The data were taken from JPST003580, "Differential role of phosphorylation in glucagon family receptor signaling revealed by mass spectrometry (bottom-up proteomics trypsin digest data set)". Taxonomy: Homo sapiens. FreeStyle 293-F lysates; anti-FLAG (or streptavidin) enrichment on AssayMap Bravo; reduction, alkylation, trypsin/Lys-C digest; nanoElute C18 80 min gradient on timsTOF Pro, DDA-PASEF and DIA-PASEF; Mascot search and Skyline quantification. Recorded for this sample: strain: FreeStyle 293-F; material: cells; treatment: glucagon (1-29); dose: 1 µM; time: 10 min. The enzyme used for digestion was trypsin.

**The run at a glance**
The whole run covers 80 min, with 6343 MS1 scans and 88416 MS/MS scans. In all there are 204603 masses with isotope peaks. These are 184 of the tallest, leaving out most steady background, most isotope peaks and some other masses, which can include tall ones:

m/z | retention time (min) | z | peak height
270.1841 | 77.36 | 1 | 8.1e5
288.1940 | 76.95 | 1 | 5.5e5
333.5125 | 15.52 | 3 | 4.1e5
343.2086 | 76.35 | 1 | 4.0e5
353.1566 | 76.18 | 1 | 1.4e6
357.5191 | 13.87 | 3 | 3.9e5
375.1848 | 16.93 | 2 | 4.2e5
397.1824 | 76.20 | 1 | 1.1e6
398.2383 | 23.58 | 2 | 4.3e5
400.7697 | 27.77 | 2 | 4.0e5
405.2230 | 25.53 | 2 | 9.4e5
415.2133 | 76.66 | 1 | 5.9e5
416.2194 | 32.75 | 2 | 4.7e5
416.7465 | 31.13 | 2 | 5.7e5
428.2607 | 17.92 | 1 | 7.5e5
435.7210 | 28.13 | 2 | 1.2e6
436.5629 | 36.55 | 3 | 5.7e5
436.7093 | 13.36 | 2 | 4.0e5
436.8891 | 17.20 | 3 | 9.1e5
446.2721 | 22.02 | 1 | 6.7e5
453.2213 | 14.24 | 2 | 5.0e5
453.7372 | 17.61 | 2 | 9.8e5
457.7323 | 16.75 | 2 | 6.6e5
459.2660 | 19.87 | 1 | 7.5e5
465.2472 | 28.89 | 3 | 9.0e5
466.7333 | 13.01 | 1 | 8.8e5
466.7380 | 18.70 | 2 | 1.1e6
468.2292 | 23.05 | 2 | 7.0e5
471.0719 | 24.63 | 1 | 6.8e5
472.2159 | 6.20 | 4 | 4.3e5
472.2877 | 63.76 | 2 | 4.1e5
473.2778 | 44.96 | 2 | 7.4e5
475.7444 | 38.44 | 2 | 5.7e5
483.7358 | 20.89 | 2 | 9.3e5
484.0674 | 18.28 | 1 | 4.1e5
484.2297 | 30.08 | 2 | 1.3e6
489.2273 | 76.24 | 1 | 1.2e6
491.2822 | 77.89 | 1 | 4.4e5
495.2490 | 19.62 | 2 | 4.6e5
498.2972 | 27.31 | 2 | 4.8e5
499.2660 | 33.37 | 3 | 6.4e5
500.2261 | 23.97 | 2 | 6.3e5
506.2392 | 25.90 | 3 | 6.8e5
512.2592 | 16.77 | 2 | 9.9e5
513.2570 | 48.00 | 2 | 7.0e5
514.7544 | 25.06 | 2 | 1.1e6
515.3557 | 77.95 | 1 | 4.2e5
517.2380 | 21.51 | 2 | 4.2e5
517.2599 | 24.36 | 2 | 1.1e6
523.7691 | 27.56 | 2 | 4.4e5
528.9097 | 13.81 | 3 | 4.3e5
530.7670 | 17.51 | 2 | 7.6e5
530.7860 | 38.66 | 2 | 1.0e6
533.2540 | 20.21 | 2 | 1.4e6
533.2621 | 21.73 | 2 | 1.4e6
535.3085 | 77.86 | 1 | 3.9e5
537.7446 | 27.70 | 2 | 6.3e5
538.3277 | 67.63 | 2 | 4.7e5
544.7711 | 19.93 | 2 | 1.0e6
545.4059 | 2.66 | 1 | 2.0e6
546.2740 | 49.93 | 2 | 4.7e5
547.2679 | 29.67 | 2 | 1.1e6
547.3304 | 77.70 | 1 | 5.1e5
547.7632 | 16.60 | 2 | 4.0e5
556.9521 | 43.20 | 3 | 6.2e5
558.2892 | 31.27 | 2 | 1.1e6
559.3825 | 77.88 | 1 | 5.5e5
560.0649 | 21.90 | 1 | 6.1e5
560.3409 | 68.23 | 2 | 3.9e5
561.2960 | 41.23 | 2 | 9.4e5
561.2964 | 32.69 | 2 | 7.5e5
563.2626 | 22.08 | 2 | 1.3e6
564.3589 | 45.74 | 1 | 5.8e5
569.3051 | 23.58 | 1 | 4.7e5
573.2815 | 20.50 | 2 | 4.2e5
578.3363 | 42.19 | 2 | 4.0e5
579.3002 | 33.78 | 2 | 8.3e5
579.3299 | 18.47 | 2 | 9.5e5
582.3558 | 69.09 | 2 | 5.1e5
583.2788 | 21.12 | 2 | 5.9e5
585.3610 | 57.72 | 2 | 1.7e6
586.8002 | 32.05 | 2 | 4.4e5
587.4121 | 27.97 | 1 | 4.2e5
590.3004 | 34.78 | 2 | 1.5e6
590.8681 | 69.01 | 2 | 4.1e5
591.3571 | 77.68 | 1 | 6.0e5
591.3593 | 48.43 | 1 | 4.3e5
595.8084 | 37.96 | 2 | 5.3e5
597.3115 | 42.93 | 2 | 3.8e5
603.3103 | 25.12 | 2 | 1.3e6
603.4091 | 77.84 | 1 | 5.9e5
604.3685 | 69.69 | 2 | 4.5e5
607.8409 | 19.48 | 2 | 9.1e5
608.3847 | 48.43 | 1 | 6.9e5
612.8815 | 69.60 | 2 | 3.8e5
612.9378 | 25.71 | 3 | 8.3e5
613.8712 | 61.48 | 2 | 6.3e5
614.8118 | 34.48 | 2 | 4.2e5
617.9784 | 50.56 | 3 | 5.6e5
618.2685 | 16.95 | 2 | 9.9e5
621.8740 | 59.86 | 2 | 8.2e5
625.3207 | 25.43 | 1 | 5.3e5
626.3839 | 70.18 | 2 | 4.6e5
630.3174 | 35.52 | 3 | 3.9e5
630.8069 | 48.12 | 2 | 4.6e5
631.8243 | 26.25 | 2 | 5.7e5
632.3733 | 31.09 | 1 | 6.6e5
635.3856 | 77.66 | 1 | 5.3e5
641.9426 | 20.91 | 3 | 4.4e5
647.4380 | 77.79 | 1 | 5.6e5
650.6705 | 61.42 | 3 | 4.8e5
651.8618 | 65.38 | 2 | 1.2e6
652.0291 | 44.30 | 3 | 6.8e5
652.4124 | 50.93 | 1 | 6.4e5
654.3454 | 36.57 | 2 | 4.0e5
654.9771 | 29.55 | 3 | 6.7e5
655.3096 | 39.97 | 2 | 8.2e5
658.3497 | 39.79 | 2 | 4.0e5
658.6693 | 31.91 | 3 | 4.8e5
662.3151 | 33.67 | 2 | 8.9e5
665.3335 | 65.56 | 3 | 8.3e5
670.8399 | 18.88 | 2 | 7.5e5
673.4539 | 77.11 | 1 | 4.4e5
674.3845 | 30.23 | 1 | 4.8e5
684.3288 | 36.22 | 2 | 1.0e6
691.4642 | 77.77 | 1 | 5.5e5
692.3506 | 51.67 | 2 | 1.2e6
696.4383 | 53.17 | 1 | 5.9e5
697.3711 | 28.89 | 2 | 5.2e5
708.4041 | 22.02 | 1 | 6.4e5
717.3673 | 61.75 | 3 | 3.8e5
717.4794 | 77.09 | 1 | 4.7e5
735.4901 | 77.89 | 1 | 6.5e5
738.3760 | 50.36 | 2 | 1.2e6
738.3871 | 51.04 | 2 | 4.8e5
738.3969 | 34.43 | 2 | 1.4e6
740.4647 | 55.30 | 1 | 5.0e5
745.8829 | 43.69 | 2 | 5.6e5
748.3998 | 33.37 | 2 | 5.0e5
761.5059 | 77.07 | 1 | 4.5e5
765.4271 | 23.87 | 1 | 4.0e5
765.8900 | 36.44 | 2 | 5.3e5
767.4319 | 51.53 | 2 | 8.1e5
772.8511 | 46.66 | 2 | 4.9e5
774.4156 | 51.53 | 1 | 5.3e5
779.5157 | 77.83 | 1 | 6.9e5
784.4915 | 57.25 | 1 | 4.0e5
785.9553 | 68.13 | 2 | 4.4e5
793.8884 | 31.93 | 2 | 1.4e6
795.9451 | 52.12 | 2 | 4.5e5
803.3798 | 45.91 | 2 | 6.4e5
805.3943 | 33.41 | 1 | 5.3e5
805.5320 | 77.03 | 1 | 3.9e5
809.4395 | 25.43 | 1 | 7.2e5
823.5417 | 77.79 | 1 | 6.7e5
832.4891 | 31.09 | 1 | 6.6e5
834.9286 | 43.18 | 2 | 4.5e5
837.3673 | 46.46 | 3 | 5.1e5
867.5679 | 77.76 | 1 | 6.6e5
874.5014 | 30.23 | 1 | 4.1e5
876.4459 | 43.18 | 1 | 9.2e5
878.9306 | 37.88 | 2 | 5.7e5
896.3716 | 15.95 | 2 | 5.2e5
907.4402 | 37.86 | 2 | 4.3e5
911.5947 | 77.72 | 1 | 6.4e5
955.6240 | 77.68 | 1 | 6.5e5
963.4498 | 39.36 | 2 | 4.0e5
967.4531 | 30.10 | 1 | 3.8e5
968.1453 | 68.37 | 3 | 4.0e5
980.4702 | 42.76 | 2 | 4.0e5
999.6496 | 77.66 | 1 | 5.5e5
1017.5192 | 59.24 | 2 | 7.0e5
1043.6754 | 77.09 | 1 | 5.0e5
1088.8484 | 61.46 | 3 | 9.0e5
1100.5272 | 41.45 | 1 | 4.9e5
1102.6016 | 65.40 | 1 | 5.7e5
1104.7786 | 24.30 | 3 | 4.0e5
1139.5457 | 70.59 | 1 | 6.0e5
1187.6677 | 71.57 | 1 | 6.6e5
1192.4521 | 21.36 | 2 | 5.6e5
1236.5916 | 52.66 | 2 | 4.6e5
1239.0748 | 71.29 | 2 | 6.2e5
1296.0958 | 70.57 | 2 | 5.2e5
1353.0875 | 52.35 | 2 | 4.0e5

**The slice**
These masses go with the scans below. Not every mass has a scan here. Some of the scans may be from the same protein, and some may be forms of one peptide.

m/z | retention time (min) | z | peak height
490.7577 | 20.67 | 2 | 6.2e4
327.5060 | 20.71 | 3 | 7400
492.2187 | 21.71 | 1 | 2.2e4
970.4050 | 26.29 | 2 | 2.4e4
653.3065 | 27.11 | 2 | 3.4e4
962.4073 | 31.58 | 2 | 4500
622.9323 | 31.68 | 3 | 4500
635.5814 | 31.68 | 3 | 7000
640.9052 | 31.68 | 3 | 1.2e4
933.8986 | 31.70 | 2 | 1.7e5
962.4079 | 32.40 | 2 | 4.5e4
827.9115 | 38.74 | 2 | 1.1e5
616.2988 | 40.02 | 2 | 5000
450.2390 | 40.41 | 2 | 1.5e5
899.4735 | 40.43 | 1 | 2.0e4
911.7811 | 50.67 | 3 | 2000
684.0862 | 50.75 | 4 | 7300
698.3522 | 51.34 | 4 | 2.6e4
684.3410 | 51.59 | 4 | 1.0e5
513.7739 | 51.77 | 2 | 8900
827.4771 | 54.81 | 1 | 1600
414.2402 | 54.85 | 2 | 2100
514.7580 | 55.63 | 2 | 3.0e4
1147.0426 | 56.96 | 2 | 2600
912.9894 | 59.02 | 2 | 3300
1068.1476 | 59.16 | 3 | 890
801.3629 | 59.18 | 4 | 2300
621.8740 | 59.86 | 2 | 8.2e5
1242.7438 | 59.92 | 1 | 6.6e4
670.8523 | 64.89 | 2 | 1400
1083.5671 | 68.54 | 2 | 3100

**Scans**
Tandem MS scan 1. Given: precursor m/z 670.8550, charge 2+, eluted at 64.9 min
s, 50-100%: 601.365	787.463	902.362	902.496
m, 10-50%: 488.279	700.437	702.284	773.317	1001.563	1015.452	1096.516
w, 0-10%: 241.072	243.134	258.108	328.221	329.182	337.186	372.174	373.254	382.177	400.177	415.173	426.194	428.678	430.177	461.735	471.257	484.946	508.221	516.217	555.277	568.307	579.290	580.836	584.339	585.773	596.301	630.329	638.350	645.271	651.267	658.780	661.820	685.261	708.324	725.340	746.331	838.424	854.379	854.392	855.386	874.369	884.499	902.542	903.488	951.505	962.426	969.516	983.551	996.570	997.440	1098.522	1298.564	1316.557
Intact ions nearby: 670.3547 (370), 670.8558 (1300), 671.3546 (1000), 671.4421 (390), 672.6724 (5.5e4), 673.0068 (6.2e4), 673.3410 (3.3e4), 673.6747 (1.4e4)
Fragment matches: 969.516 y9+, 372.174 b3+ +EEI, 568.307 b5+ +PV, 854.392 b8+ +NDG, 1096.516 b10+ +IE, 951.505 y9-H2O+
Possible peptides:
#1 EEIPVNDGIELL, 35%
#2 something else, 65%
Protein: Exportin-5 (XPO5, Q9HAV4), if the peptide is right

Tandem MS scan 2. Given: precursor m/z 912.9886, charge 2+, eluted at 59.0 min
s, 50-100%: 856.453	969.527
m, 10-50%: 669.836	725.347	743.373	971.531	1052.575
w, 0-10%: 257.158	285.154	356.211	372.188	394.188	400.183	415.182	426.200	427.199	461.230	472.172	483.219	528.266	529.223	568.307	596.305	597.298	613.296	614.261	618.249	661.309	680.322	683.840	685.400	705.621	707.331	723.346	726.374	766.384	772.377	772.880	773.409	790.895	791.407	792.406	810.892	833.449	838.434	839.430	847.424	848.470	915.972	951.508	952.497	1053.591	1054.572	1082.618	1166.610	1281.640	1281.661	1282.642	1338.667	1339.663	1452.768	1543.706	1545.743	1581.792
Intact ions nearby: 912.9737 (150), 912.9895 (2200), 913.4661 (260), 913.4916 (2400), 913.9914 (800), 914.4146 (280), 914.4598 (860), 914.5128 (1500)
Fragment matches: 773.409 y7+, 969.527 y9+ +PV, 1082.618 y10+ +I, 743.373 b6+, 856.453 b7+ +I, 1052.575 b9+ +PV, 1166.610 b10+ +N, 1281.640 b11+ +D, 1338.667 b12+ +G, 669.836 b12++, 726.374 b13++ +I, 790.895 b14++ +E, 356.211 y3-H2O+, 951.508 y9-H2O+, 952.497 y9-NH3+, 596.305 b5-H2O+, 597.298 b5-NH3+, 725.347 b6-H2O+, 838.434 b7-H2O+, 839.430 b7-NH3+, 400.183 int. NDGI, 415.182 int. DGIE, 426.200 int. PVND, 483.219 int. PVNDG, 1282.642 b11+ isotope
Possible peptides:
#1 TLNREEIPVNDGIELL, 99%
Protein: Exportin-5 (XPO5, Q9HAV4)

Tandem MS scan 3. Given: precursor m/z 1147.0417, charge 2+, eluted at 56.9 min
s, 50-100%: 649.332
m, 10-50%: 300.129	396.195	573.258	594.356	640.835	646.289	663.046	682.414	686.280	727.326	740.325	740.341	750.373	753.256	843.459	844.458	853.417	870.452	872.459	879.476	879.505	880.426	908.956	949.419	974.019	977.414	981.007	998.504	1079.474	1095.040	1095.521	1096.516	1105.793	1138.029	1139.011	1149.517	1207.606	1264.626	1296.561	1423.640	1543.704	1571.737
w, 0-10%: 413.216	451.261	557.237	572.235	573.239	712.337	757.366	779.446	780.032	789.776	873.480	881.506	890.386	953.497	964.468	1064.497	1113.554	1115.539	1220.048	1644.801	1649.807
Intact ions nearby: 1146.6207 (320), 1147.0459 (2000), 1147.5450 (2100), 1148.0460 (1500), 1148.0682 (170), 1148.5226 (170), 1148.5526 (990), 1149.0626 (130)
Fragment matches: 649.332 y6+, 750.373 y7+ +T, 1423.640 y14+, 1649.807 y16+ +LL, 300.129 b3+ +GNQ, 413.216 b4+ +L, 573.239 b5+ +C[+57.0215], 757.366 b7+ +AL, 870.452 b8+ +L, 998.504 b10+ +GA, 1113.554 b11+ +D, 1543.704 b15+, 396.195 b4-NH3+, 740.341 b7-NH3+, 853.417 b8-NH3+, 1095.521 b11-H2O+, 1096.516 b11-NH3+, 1138.029 precursor-H2O++
Possible peptides:
#1 GNQLC[+57.0215]ALLGADSDVETPSNFGK, 90%
Protein: Exportin-5 (XPO5, Q9HAV4)

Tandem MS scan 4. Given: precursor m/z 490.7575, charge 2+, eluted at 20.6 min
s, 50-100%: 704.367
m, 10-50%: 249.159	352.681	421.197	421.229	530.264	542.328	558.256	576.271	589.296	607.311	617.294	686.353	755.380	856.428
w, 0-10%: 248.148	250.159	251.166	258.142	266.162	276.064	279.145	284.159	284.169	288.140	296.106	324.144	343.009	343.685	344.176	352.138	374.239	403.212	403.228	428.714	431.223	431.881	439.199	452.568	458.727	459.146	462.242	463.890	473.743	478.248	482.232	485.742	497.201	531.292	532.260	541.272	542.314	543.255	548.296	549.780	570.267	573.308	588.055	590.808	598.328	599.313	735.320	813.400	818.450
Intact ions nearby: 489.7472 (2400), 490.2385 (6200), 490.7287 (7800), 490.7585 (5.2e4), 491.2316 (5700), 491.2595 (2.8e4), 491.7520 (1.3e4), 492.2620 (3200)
Fragment matches: 284.169 y2+ +HK, 421.229 y3+ +H, 607.311 y4+ +W, 704.367 y5+ +P, 352.681 y5++, 266.162 y2-H2O+, 589.296 y4-H2O+, 344.176 y5-NH3++, 249.159 a2+, 421.197 int. PWH, 558.256 int. PWHH
Possible peptides:
#1 YLPWHHK, 95%
Protein: Glucagon receptor (GCGR, P47871)

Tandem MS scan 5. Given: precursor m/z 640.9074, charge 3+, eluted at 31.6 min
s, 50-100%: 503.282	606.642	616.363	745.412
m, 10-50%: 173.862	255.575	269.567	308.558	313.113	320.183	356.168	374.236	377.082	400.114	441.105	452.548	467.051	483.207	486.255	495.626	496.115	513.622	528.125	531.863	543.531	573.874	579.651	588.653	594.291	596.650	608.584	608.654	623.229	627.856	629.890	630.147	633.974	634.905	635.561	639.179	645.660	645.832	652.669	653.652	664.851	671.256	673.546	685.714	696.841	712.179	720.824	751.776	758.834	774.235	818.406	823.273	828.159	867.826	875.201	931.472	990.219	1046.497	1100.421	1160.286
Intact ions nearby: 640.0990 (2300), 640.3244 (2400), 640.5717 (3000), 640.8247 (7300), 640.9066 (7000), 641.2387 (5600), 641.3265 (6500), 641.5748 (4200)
Fragment matches: 374.236 y3+ +VQK, 503.282 y4+ +E, 616.363 y5+ +I, 745.412 y6+ +E, 931.472 y8+ +GE, 867.826 y14++, 486.255 y4-NH3+, 671.256 y11-H2O++, 751.776 y12-NH3++, 634.905 precursor-H2O+++
Possible peptides:
#1 DASQC[+57.0215]QM[+15.9949]DGEEIEVQK with a calcium ion in place of two protons (+37.947 Da) (unlocalised), 40%
#2 something else, 60%
Protein: Glucagon receptor (GCGR, P47871), if the peptide is right

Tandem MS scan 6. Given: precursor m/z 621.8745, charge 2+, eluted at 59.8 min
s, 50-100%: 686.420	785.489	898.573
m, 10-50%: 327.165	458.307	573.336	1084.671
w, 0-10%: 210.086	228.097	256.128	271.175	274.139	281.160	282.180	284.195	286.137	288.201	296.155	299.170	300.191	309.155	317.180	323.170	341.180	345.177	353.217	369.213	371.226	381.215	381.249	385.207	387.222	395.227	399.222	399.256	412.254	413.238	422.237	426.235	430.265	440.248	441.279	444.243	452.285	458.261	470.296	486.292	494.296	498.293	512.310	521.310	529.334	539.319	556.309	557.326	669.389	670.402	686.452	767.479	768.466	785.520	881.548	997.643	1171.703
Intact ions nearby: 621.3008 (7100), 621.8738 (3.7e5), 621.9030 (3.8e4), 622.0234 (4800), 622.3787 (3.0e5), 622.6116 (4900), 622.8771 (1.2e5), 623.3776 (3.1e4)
Fragment matches: 288.201 y2+ +LR, 458.307 y4+ +GL, 573.336 y5+ +D, 686.420 y6+ +I, 785.489 y7+ +V, 898.573 y8+ +L, 997.643 y9+ +V, 1084.671 y10+ +S, 1171.703 y11+ +S, 345.177 b4+, 458.261 b5+ +L, 557.326 b6+ +V, 271.175 y2-NH3+, 441.279 y4-NH3+, 556.309 y5-NH3+, 669.389 y6-NH3+, 767.479 y7-H2O+, 768.466 y7-NH3+, 881.548 y8-NH3+, 228.097 b3-H2O+, 327.165 b4-H2O+, 440.248 b5-H2O+, 539.319 b6-H2O+, 317.180 a4+, 430.265 a5+, 529.334 a6+, 256.128 int. SSV-H2O, 274.139 int. SSV, 282.180 int. SVL-H2O, 284.195 int. GLL, 286.137 int. IDG, 300.191 int. SVL, 385.207 int. VIDG, 387.222 int. SSVL, 399.222 int. IDGL
Possible peptides:
#1 ASSVLVIDGLLR, 99%
Protein: Glucagon receptor (GCGR, P47871)

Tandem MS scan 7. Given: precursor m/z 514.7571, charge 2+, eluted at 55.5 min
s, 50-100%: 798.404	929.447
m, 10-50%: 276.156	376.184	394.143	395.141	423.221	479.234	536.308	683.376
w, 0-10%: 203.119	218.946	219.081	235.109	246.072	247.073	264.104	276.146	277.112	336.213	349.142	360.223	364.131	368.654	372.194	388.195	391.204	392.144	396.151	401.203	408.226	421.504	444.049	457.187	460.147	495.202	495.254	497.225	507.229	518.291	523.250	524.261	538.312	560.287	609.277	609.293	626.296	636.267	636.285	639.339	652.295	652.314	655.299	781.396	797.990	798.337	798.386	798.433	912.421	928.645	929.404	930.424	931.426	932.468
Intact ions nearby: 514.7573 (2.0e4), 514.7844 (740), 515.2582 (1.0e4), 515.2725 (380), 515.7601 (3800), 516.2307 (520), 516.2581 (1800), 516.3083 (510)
Fragment matches: 276.156 y2+ +EK, 423.221 y3+ +F, 536.308 y4+ +L, 683.376 y5+ +F, 798.404 y6+ +D, 929.447 y7+ +M, 912.421 y7-NH3+, 203.119 a2+, 219.081 int. MD-CO, 247.073 int. MD, 376.184 int. DFL, 394.143 int. MDF, 408.226 int. FLF, 507.229 int. MDFL
Possible peptides:
#1 VMDFLFEK, 99%
Protein: Glucagon receptor (GCGR, P47871)

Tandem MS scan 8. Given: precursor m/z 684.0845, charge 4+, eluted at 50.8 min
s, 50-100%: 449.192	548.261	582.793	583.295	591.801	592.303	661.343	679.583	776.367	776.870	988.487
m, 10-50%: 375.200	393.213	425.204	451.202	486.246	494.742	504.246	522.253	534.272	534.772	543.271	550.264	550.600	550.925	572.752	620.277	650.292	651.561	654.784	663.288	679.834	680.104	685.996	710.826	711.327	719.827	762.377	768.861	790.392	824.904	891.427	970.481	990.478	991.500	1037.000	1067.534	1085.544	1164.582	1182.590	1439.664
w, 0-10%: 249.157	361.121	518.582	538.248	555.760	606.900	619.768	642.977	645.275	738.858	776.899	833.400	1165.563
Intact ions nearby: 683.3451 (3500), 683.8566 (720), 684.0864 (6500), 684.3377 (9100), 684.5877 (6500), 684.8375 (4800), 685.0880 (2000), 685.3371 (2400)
Fragment matches: 449.192 y3+ +C[+57.0215]NR, 548.261 y4+ +V, 661.343 y5+ +L, 790.392 y6+ +E, 891.427 y7+ +T, 988.487 y8+ +P, 494.742 y8++, 1085.544 y9+ +P, 543.271 y9++, 1182.590 y10+ +P, 591.801 y10++, 619.768 b10++, 663.288 b11++ +S, 719.827 b12++ +L, 776.367 b13++ +L, 824.904 b14++ +P, 550.264 b14+++, 1037.000 b18++, 762.377 b20+++ +LV, 970.481 y8-H2O+, 1067.534 y9-H2O+, 534.272 y9-H2O++, 1164.582 y10-H2O+, 1165.563 y10-NH3+, 582.793 y10-H2O++, 583.295 y10-NH3++, 654.784 b11-NH3++, 710.826 b12-H2O++, 711.327 b12-NH3++, 249.157 a2+, 679.583 precursor-H2O++++, 679.834 precursor-NH3++++, 393.213 int. PPPT, 425.204 int. PPTE, 522.253 int. PPPTE, 534.772 y9-H2O++ isotope, 550.600 b14+++ isotope, 592.303 y10++ isotope, 776.870 b13++ isotope
Possible peptides:
#1 LYGDQC[+57.0215]HHNLSLLPPPTELVC[+57.0215]NR, 99%
Protein: Glucagon receptor (GCGR, P47871)

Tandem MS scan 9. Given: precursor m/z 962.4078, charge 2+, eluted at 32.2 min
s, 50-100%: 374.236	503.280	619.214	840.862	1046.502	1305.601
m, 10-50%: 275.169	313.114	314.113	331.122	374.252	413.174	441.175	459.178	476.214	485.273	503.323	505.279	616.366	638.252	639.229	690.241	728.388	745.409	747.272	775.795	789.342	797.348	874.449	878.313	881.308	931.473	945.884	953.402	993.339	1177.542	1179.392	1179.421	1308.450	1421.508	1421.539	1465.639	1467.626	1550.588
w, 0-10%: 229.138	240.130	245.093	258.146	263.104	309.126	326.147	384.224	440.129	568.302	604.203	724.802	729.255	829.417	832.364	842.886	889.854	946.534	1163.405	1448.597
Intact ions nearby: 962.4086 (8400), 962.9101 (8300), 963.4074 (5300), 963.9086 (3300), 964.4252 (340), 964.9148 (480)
Fragment matches: 275.169 y2+ +QK, 374.236 y3+ +V, 503.280 y4+ +E, 616.366 y5+ +I, 745.409 y6+ +E, 874.449 y7+ +E, 931.473 y8+ +G, 1046.502 y9+ +D, 1177.542 y10+ +M, 1305.601 y11+ +Q, 1465.639 y12+ +C[+57.0215], 797.348 y13++ +Q, 840.862 y14++ +S, 331.122 b3+ +[+57.0215]-DAS, 459.178 b4+ +Q, 619.214 b5+ +C[+57.0215], 747.272 b6+ +Q, 878.313 b7+ +M, 993.339 b8+ +D, 1179.392 b10+ +GE, 1308.450 b11+ +E, 1421.539 b12+ +I, 1550.588 b13+ +E, 258.146 y2-NH3+, 485.273 y4-H2O+, 728.388 y6-NH3+, 1448.597 y12-NH3+, 724.802 y12-NH3++, 832.364 y14-NH3++, 313.114 b3-H2O+, 441.175 b4-H2O+, 729.255 b6-H2O+, 953.402 precursor-H2O++
Possible peptides:
#1 [+57.0215]-DASQC[+57.0215]QMDGEEIEVQK, 65%
#2 D[+57.0215]ASQC[+57.0215]QMDGEEIEVQK, 5%
#3 something else, 30%
Protein: Glucagon receptor (GCGR, P47871), if the peptide is right

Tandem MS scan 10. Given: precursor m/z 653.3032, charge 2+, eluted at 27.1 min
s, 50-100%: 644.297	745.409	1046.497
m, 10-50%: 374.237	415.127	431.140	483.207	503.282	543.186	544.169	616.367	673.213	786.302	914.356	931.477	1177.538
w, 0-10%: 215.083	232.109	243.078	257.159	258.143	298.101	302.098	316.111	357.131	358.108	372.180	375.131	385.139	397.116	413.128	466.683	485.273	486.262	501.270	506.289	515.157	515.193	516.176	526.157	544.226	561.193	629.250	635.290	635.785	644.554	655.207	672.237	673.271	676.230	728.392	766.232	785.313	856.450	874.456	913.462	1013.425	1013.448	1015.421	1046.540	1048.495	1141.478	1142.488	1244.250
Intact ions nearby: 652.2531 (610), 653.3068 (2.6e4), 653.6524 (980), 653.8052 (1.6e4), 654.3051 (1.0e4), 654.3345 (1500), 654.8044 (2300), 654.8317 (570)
Fragment matches: 374.237 y3+ +VQK, 503.282 y4+ +E, 616.367 y5+ +I, 745.409 y6+ +E, 874.456 y7+ +E, 931.477 y8+ +G, 1046.497 y9+ +D, 1177.538 y10+ +M, 375.131 b3+ +QMD, 561.193 b5+ +GE, 257.159 y2-H2O+, 258.143 y2-NH3+, 485.273 y4-H2O+, 486.262 y4-NH3+, 728.392 y6-NH3+, 856.450 y7-H2O+, 913.462 y8-H2O+, 243.078 b2-NH3+, 358.108 b3-NH3+, 415.127 b4-NH3+, 543.186 b5-H2O+, 544.169 b5-NH3+, 672.237 b6-H2O+, 673.213 b6-NH3+, 785.313 b7-H2O+, 786.302 b7-NH3+, 914.356 b8-H2O+, 1013.425 b9-H2O+, 1141.478 b10-H2O+, 1142.488 b10-NH3+, 232.109 a2+, 644.297 precursor-H2O++, 298.101 int. GEE-H2O, 302.098 int. DGE, 316.111 int. GEE, 431.140 int. DGEE
Possible peptides:
#1 QMDGEEIEVQK, 99%
Protein: Glucagon receptor (GCGR, P47871)

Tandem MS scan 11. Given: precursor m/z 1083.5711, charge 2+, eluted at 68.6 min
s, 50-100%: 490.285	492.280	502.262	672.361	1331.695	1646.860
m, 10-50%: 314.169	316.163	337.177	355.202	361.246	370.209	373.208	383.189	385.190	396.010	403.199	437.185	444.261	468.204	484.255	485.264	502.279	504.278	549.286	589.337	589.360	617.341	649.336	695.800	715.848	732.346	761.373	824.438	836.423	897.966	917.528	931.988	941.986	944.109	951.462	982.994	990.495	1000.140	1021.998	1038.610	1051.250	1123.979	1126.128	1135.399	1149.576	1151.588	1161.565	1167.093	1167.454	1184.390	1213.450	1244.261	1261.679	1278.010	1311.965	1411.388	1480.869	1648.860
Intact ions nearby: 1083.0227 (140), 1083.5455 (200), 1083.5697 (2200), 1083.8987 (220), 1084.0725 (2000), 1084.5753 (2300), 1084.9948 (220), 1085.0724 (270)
Fragment matches: 361.246 y3+ +LTK, 490.285 y4+ +E, 589.360 y5+ +V, 917.528 y8+ +SQL, 1331.695 y12+, 1646.860 y15+ +PAF, 373.208 b4+, 617.341 b6+ +FP, 931.988 y17-H2O++, 355.202 b4-H2O+, 502.262 b5-H2O+, 589.337 a6+, 316.163 int. FPA, 403.199 int. SFPA
Possible peptides:
#1 SVVSFPAFAVEDSQLVELTK, 90%
Protein: Phosphorylase b kinase regulatory subunit alpha, skeletal muscle isoform (PHKA1, P46020)

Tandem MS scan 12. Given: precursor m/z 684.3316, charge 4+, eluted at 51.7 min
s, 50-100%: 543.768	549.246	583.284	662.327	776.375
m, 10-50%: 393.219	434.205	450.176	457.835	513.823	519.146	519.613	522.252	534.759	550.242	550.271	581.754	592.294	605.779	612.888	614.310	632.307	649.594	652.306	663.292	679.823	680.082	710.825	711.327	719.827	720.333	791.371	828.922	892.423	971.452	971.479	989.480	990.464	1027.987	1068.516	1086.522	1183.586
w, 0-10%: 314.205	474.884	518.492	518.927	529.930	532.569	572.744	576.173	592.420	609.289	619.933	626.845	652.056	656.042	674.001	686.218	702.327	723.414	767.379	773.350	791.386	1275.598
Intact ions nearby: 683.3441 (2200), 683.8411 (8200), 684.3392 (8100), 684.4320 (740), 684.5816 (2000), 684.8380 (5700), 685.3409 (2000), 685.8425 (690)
Compared with scan 8, the neutral mass is about 0.99 Da heavier. Recurring here: that scan's b11++, b12++, b13++ and b14+++. Moved by the same mass: that scan's y3+ to 450.176, y4+ to 549.246, y5+ to 662.327, y6+ to 791.371, y7+ to 892.423.
Fragment matches: 450.176 y3+ +C[+57.0215]N[+0.9840]R, 549.246 y4+ +V, 662.327 y5+ +L, 791.371 y6+ +E, 892.423 y7+ +T, 989.480 y8+ +P, 1086.522 y9+ +P, 543.768 y9++, 1183.586 y10+ +P, 592.294 y10++, 663.292 b11++, 719.827 b12++ +L, 776.375 b13++ +L, 550.271 b14+++ +P, 773.350 y6-H2O+, 971.452 y8-H2O+, 1068.516 y9-H2O+, 534.759 y9-H2O++, 583.284 y10-H2O++, 710.825 b12-H2O++, 711.327 b12-NH3++, 767.379 b13-H2O++, 1027.987 b18-H2O++, 679.823 precursor-H2O++++, 680.082 precursor-NH3++++, 720.333 b12++ isotope
Possible peptides:
#1 LYGDQC[+57.0215]HHNLSLLPPPTELVC[+57.0215]N[+0.9840]R, 90%
Protein: Glucagon receptor (GCGR, P47871)

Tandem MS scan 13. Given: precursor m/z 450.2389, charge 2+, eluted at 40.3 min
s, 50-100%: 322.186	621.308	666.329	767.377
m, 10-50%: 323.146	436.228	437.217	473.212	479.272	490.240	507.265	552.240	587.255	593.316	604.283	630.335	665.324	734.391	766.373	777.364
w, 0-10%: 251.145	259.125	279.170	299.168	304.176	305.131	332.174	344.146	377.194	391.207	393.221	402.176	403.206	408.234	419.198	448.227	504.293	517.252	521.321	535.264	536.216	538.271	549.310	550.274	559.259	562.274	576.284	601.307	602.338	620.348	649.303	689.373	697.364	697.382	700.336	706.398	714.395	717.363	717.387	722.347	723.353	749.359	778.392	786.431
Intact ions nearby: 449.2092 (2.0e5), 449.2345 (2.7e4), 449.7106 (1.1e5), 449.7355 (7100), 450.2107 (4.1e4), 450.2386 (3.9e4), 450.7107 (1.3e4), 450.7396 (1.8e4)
Fragment matches: 279.170 y2+ +LF, 601.307 y5+ +HAN, 714.395 y6+ +I, 299.168 b3+ +NAI, 436.228 b4+ +H, 507.265 b5+ +A, 621.308 b6+ +N, 734.391 b7+ +L, 697.364 y6-NH3+, 419.198 b4-NH3+, 490.240 b5-NH3+, 604.283 b6-NH3+, 717.363 b7-NH3+, 408.234 a4+, 479.272 a5+, 593.316 a6+, 706.398 a7+, 322.186 int. AIH, 323.146 int. HAN, 393.221 int. AIHA
Possible peptides:
#1 NAIHANLF, 99%
Protein: Glucagon receptor (GCGR, P47871)

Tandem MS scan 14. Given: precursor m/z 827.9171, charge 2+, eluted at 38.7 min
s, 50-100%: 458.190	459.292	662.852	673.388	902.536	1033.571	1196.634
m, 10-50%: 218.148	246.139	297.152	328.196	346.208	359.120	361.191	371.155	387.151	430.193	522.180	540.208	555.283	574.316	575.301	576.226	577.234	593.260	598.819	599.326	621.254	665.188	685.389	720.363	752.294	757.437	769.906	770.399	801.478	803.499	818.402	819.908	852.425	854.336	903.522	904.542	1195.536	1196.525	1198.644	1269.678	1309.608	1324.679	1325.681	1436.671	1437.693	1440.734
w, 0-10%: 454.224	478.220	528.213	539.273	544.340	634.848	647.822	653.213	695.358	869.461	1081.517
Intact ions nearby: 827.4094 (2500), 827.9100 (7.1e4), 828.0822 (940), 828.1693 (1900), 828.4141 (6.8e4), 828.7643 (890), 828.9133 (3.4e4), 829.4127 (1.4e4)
Fragment matches: nothing assigned
Possible peptides: not identified
Several fragments fit a peptide of similar m/z: DVDGAYMTKVDLQAK, charge 2, m/z 827.41; its peaks: 218.148 y2+, 346.208 y3+, 387.151 b4+, 458.190 b5+, 459.292 y4+, 574.316 y5+, 621.254 b6+, 673.388 y6+, 752.294 b7+, 801.478 y7+, 902.536 y8+, 1033.571 y9+, 1195.536 b11+, 1196.634 y10+, 1436.671 b13+

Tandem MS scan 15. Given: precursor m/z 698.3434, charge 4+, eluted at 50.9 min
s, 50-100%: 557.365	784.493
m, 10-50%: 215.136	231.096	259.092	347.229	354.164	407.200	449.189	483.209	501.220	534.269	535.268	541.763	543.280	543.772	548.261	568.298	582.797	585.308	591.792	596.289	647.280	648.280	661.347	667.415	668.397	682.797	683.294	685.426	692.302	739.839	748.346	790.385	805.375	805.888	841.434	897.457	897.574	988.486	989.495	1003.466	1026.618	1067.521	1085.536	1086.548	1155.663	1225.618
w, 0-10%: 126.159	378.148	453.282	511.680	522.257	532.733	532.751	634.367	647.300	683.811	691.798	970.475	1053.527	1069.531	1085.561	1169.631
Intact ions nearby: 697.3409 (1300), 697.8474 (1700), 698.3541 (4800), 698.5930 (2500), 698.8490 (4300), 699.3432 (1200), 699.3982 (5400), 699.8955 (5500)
Fragment matches: 449.189 y3+ +C[+57.0215]NR, 548.261 y4+ +V, 661.347 y5+ +L, 790.385 y6+ +E, 988.486 y8+ +PT, 1085.536 y9+ +P, 543.280 y9++, 591.792 y10++ +P, 648.280 b10++, 691.798 b11++ +S, 748.346 b12++ +L, 970.475 y8-H2O+, 1067.521 y9-H2O+, 534.269 y9-H2O++, 582.797 y10-H2O++, 682.797 b11-H2O++, 683.294 b11-NH3++, 739.839 b12-NH3++, 522.257 int. PPPTE, 1086.548 y9+ isotope
Possible peptides:
#1 [+57.0215]-LYGDQC[+57.0215]HHNLSLLPPPTELVC[+57.0215]NR, 30%
#2 something else, 70%
Protein: Glucagon receptor (GCGR, P47871), if the peptide is right

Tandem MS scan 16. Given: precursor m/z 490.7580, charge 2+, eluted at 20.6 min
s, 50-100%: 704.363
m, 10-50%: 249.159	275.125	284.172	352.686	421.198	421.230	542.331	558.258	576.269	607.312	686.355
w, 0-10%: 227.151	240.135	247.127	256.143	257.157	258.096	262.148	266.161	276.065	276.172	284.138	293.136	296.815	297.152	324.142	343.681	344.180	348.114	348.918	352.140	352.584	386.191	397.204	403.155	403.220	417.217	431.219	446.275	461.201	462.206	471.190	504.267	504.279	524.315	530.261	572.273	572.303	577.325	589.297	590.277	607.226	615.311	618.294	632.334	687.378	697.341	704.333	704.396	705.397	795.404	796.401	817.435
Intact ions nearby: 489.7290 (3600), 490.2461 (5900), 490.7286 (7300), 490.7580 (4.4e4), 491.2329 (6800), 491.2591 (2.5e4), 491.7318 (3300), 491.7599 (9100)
The same precursor as scan 4 and at about the same time. Shared peaks include scan 4's y2+, y3+, y4+, y5+ and y5++.
Fragment matches: 284.172 y2+ +HK, 421.230 y3+ +H, 607.312 y4+ +W, 704.363 y5+ +P, 352.686 y5++, 817.435 y6+ +L, 697.341 b5+, 266.161 y2-H2O+, 403.220 y3-H2O+, 589.297 y4-H2O+, 590.277 y4-NH3+, 249.159 a2+, 256.143 int. PW-CO, 275.125 int. HH, 284.138 int. PW, 421.198 int. PWH, 461.201 int. WHH, 558.258 int. PWHH
Possible peptides:
#1 YLPWHHK, 99%
Protein: Glucagon receptor (GCGR, P47871)

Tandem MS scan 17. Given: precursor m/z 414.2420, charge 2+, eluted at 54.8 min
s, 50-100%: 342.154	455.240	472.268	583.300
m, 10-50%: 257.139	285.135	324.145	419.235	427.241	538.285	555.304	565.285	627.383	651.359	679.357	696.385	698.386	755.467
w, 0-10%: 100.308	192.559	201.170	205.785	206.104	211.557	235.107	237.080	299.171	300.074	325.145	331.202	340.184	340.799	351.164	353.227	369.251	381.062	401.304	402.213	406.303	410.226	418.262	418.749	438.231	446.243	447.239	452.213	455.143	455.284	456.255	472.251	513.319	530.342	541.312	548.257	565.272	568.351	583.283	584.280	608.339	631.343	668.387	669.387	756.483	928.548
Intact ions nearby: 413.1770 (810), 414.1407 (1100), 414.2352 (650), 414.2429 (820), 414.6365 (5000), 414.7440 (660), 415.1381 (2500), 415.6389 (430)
Fragment matches: 285.135 b2+ +HF, 342.154 b3+ +G, 455.240 b4+ +L, 583.300 b5+ +Q, 696.385 b6+ +I, 324.145 b3-H2O+, 565.285 b5-H2O+, 679.357 b6-NH3+, 340.184 b6-NH3++, 257.139 a2+, 555.304 a5+, 668.387 a6+, 299.171 int. GLQ, 446.243 int. FGLQ
Possible peptides:
#1 HFGLQIL, 90%
Protein: Exportin-5 (XPO5, Q9HAV4)

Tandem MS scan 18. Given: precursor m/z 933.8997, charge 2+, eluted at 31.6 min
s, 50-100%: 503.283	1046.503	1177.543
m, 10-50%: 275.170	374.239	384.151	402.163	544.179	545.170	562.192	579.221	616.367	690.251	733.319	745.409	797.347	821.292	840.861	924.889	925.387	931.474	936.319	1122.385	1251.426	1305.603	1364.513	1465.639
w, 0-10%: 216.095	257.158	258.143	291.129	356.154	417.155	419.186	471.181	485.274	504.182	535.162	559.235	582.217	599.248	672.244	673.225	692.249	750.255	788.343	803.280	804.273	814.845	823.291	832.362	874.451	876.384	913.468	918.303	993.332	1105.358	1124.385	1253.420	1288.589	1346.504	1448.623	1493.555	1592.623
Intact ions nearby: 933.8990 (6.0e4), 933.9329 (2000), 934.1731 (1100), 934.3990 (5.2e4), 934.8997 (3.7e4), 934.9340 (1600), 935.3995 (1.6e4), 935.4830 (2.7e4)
Against scan 10, the neutral mass is about 561.19 Da heavier. Shared peaks include that scan's y3+, y4+, y5+, y6+, y7+, y8+, y9+ and y10+. Moved by the same mass: scan 10's b3+ to 936.319 (b8+ here), b5+ to 1122.385 (b10+ here).
Fragment matches: 275.170 y2+ +QK, 374.239 y3+ +V, 503.283 y4+ +E, 616.367 y5+ +I, 745.409 y6+ +E, 874.451 y7+ +E, 931.474 y8+ +G, 1046.503 y9+ +D, 1177.543 y10+ +M, 1305.603 y11+ +Q, 1465.639 y12+ +C[+57.0215], 733.319 y12++, 797.347 y13++ +Q, 840.861 y14++ +S, 876.384 y15++ +A, 402.163 b4+, 562.192 b5+ +C[+57.0215], 690.251 b6+ +Q, 821.292 b7+ +M, 936.319 b8+ +D, 993.332 b9+ +G, 1122.385 b10+ +E, 1251.426 b11+ +E, 1364.513 b12+ +I, 1493.555 b13+ +E, 1592.623 b14+ +V, 258.143 y2-NH3+, 485.274 y4-H2O+, 913.468 y8-H2O+, 788.343 y13-H2O++, 384.151 b4-H2O+, 544.179 b5-H2O+, 545.170 b5-NH3+, 672.244 b6-H2O+, 673.225 b6-NH3+, 803.280 b7-H2O+, 804.273 b7-NH3+, 918.303 b8-H2O+, 1105.358 b10-NH3+, 1346.504 b12-H2O+, 924.889 precursor-H2O++, 925.387 precursor-NH3++, 417.155 int. QC[+57.0215]Q, 535.162 int. C[+57.0215]QMD
Possible peptides:
#1 DASQC[+57.0215]QMDGEEIEVQK, 99%
Protein: Glucagon receptor (GCGR, P47871)

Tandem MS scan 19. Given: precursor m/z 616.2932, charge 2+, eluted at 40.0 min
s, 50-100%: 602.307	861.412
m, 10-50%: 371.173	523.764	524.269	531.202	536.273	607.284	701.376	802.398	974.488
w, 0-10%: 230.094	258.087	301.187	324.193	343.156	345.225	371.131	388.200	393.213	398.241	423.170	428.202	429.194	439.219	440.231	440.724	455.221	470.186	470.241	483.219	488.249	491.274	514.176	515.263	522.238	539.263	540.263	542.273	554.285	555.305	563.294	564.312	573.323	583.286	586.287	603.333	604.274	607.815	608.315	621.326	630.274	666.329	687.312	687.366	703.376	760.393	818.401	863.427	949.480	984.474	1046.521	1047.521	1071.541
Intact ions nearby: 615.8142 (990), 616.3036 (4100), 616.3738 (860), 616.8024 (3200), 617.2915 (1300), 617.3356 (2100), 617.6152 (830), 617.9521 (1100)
Fragment matches: 345.225 y3+ +GLR, 602.307 y5+ +PC[+57.0215], 701.376 y6+ +V, 861.412 y7+ +C[+57.0215], 974.488 y8+ +I, 1071.541 y9+ +P, 536.273 y9++, 258.087 b2+ +C[+57.0215]P, 371.173 b3+ +I, 531.202 b4+ +C[+57.0215], 630.274 b5+ +V, 230.094 a2+, 607.284 precursor-H2O++, 470.241 int. PIC[+57.0215]V
Possible peptides:
#1 C[+57.0215]PIC[+57.0215]VPC[+57.0215]GLR, 99%
Protein: Exportin-5 (XPO5, Q9HAV4)

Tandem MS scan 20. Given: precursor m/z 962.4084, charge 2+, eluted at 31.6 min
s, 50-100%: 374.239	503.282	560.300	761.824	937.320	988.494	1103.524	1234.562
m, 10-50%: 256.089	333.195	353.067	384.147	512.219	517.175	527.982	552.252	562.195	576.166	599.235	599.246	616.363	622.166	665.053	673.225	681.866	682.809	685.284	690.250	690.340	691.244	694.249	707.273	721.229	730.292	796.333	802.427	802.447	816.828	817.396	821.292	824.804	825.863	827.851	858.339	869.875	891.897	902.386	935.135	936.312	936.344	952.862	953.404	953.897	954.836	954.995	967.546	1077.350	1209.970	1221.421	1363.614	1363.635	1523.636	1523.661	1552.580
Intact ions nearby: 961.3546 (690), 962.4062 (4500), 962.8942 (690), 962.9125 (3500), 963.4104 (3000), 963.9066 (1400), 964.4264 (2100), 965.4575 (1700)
Compared with scan 18, the neutral mass is about 57.02 Da heavier. Recurring here: scan 18's b5+, b6+, b7+, b8+, y3+, y4+ and y5+. Shifted by that mass, divided by the ion's charge: scan 18's y6+ to 802.427, y8+ to 988.494, y9+ to 1103.524, y10+ to 1234.562, y12++ to 761.824.
Fragment matches: 374.239 y3+ +VQK, 503.282 y4+ +E, 616.363 y5+ +I, 802.427 y6+ +E[+57.0215], 988.494 y8+ +GE, 1103.524 y9+ +D, 1234.562 y10+ +M, 761.824 y12++ +C[+57.0215]Q, 825.863 y13++ +Q, 562.195 b5+, 690.250 b6+ +Q, 821.292 b7+ +M, 936.312 b8+ +D, 256.089 b3-H2O+, 384.147 b4-H2O+, 673.225 b6-NH3+, 953.404 precursor-H2O++, 953.897 precursor-NH3++
Possible peptides:
#1 DASQC[+57.0215]QMDGEE[+57.0215]IEVQK, 80%
#2 DASQC[+57.0215]QMDGE[+57.0215]EIEVQK, 5%
Protein: Glucagon receptor (GCGR, P47871)

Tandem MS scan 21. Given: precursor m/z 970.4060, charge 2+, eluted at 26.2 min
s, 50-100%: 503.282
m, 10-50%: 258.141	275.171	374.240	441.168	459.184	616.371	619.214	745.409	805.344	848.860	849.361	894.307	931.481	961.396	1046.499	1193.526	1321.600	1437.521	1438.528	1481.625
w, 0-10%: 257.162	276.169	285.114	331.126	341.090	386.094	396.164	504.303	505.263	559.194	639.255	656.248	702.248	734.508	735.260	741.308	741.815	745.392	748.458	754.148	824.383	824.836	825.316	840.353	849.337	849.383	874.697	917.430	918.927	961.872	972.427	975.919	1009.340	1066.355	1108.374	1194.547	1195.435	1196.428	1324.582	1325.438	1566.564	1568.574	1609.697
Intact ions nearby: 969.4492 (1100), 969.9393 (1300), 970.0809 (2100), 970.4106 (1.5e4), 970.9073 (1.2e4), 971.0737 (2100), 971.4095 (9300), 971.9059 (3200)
Relative to scan 18, this peptide measures about 73.01 Da heavier. The peaks in common include that scan's y2+, y3+, y4+, y5+, y6+, y8+ and y9+. Shifted by that mass: scan 18's b7+ to 894.307, b8+ to 1009.340, b9+ to 1066.355, b12+ to 1437.521, b13+ to 1566.564.
Fragment matches: 275.171 y2+ +QK, 374.240 y3+ +V, 503.282 y4+ +E, 616.371 y5+ +I, 745.409 y6+ +E, 931.481 y8+ +GE, 1046.499 y9+ +D, 1193.526 y10+ +M[+15.9949], 1321.600 y11+ +Q, 1481.625 y12+ +C[+57.0215], 741.308 y12++, 1609.697 y13+ +Q, 805.344 y13++, 848.860 y14++ +S, 331.126 b3+ +[+57.0215]-DAS, 459.184 b4+ +Q, 619.214 b5+ +C[+57.0215], 894.307 b7+ +QM[+15.9949], 1009.340 b8+ +D, 1066.355 b9+ +G, 1437.521 b12+ +EEI, 1566.564 b13+ +E, 257.162 y2-H2O+, 258.141 y2-NH3+, 840.353 y14-NH3++, 441.168 b4-H2O+, 961.396 precursor-H2O++, 741.815 y12++ isotope, 849.361 y14++ isotope, 1438.528 b12+ isotope
Possible peptides:
#1 [+57.0215]-DASQC[+57.0215]QM[+15.9949]DGEEIEVQK, 60%
#2 D[+57.0215]ASQC[+57.0215]QM[+15.9949]DGEEIEVQK, 10%
#3 something else, 30%
Protein: Glucagon receptor (GCGR, P47871), if the peptide is right

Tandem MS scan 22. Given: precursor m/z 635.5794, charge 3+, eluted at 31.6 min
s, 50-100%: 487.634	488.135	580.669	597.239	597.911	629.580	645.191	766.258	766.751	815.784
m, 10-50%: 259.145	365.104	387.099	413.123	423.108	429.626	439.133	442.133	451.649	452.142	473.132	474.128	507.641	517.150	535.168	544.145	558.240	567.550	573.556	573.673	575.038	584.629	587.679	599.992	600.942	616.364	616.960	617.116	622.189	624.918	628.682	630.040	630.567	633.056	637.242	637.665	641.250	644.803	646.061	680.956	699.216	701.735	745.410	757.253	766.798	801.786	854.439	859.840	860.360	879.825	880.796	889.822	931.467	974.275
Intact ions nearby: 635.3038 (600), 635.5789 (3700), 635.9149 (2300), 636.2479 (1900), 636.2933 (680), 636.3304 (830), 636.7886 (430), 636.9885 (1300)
Fragment matches: 616.364 y5+, 745.410 y6+ +E, 931.467 y8+ +GE, 859.840 y14++, 597.239 y15+++ +A, 974.275 b8+, 629.580 precursor-H2O+++
Possible peptides:
#1 DASQC[+57.0215]QMDGEEIEVQK and a calcium ion in place of two protons (+37.947 Da), position not fixed by the fragments, 40%
#2 something else, 60%
Protein: Glucagon receptor (GCGR, P47871), if the peptide is right

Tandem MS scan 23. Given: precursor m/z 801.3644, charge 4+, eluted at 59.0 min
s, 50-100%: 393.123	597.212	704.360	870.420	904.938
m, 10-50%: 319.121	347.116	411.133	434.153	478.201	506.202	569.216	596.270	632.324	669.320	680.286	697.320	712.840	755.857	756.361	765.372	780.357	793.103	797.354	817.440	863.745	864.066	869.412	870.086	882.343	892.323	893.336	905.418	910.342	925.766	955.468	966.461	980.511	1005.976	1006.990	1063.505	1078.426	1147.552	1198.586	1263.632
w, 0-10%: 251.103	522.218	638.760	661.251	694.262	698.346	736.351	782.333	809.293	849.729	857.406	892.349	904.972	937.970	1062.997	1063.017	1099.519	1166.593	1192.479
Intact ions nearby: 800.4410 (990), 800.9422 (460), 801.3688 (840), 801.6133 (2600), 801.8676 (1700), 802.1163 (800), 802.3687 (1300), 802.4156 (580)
Fragment matches: 704.360 y5+, 817.440 y6+ +L, 980.511 y7+ +Y, 1166.593 y8+ +W, 1263.632 y9+ +P, 632.324 y9++, 755.857 y11++ +SC[+57.0215], 869.412 y13++ +NI, 904.938 y14++ +A, 955.468 y15++ +T, 1005.976 y16++ +T, 1063.017 y17++ +N, 251.103 b2+ +YS, 411.133 b3+ +C[+57.0215], 597.212 b4+ +W, 694.262 b5+ +P, 809.293 b6+ +D, 910.342 b7+ +T, 1078.426 b9+ +PA, 1192.479 b10+ +N, 393.123 b3-H2O+, 892.323 b7-H2O+, 569.216 a4+, 882.343 a7+, 319.121 int. C[+57.0215]W-CO, 347.116 int. C[+57.0215]W, 596.270 int. PDTPAN, 756.361 y11++ isotope
Possible peptides:
#1 YSC[+57.0215]WPDTPANTTANISC[+57.0215]PWYLPWHHK, 99%
Protein: Glucagon receptor (GCGR, P47871)

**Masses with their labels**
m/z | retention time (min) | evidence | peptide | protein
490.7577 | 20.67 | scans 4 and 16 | YLPWHHK | GCGR
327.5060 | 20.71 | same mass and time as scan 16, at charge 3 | YLPWHHK | GCGR
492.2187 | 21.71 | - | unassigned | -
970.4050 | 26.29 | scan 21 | [+57.0215]-DASQC[+57.0215]QM[+15.9949]DGEEIEVQK (uncertain) | GCGR, if the peptide is right
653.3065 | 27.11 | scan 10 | QMDGEEIEVQK | GCGR
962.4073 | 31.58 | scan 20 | DASQC[+57.0215]QMDGEE[+57.0215]IEVQK (site uncertain) | GCGR
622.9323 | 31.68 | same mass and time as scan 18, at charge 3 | DASQC[+57.0215]QMDGEEIEVQK | GCGR
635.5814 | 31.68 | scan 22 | DASQC[+57.0215]QMDGEEIEVQK, carrying a calcium ion in place of two protons (+37.947 Da) at an undetermined site (only a guess) | GCGR, if the peptide is right
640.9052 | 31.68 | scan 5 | DASQC[+57.0215]QM[+15.9949]DGEEIEVQK plus a calcium ion in place of two protons (+37.947 Da), site not determined (only a guess) | GCGR, if the peptide is right
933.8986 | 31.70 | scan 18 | DASQC[+57.0215]QMDGEEIEVQK | GCGR
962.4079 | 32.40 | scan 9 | [+57.0215]-DASQC[+57.0215]QMDGEEIEVQK (uncertain) | GCGR, if the peptide is right
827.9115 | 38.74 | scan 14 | unassigned | -
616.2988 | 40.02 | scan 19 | C[+57.0215]PIC[+57.0215]VPC[+57.0215]GLR | XPO5
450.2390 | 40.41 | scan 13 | NAIHANLF | GCGR
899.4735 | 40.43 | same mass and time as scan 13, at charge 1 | NAIHANLF | GCGR
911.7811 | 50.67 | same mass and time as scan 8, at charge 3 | LYGDQC[+57.0215]HHNLSLLPPPTELVC[+57.0215]NR | GCGR
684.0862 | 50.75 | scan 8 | LYGDQC[+57.0215]HHNLSLLPPPTELVC[+57.0215]NR | GCGR
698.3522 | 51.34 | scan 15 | [+57.0215]-LYGDQC[+57.0215]HHNLSLLPPPTELVC[+57.0215]NR (only a guess) | GCGR, if the peptide is right
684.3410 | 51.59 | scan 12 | LYGDQC[+57.0215]HHNLSLLPPPTELVC[+57.0215]N[+0.9840]R | GCGR
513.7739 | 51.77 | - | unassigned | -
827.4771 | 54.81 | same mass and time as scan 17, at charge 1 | HFGLQIL | XPO5
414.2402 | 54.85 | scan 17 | HFGLQIL | XPO5
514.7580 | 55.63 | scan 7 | VMDFLFEK | GCGR
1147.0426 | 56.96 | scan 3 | GNQLC[+57.0215]ALLGADSDVETPSNFGK | XPO5
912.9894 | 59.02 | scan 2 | TLNREEIPVNDGIELL | XPO5
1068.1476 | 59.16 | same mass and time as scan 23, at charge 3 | YSC[+57.0215]WPDTPANTTANISC[+57.0215]PWYLPWHHK | GCGR
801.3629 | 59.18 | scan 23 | YSC[+57.0215]WPDTPANTTANISC[+57.0215]PWYLPWHHK | GCGR
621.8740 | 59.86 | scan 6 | ASSVLVIDGLLR | GCGR
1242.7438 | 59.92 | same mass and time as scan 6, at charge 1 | ASSVLVIDGLLR | GCGR
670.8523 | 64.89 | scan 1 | EEIPVNDGIELL (only a guess) | XPO5, if the peptide is right
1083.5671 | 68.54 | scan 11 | SVVSFPAFAVEDSQLVELTK | PHKA1

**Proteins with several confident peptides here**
- Scans 2, 3, 17 and 19: 4 peptides of Exportin-5 (XPO5, Q9HAV4). These scans cover residues 44-53, 65-71, 330-351 and 520-535 of its 1204 residues. Scan 1 may belong here too.
- Scans 4, 6, 7, 8, 10, 12, 13, 16, 18, 20 and 23: 8 peptides of Glucagon receptor (GCGR, P47871). These scans cover residues 28-35, 38-60, 65-90, 117-132, 174-181 and 188-199 of its 477 residues. Scans 5, 9, 15, 21 and 22 may belong here too.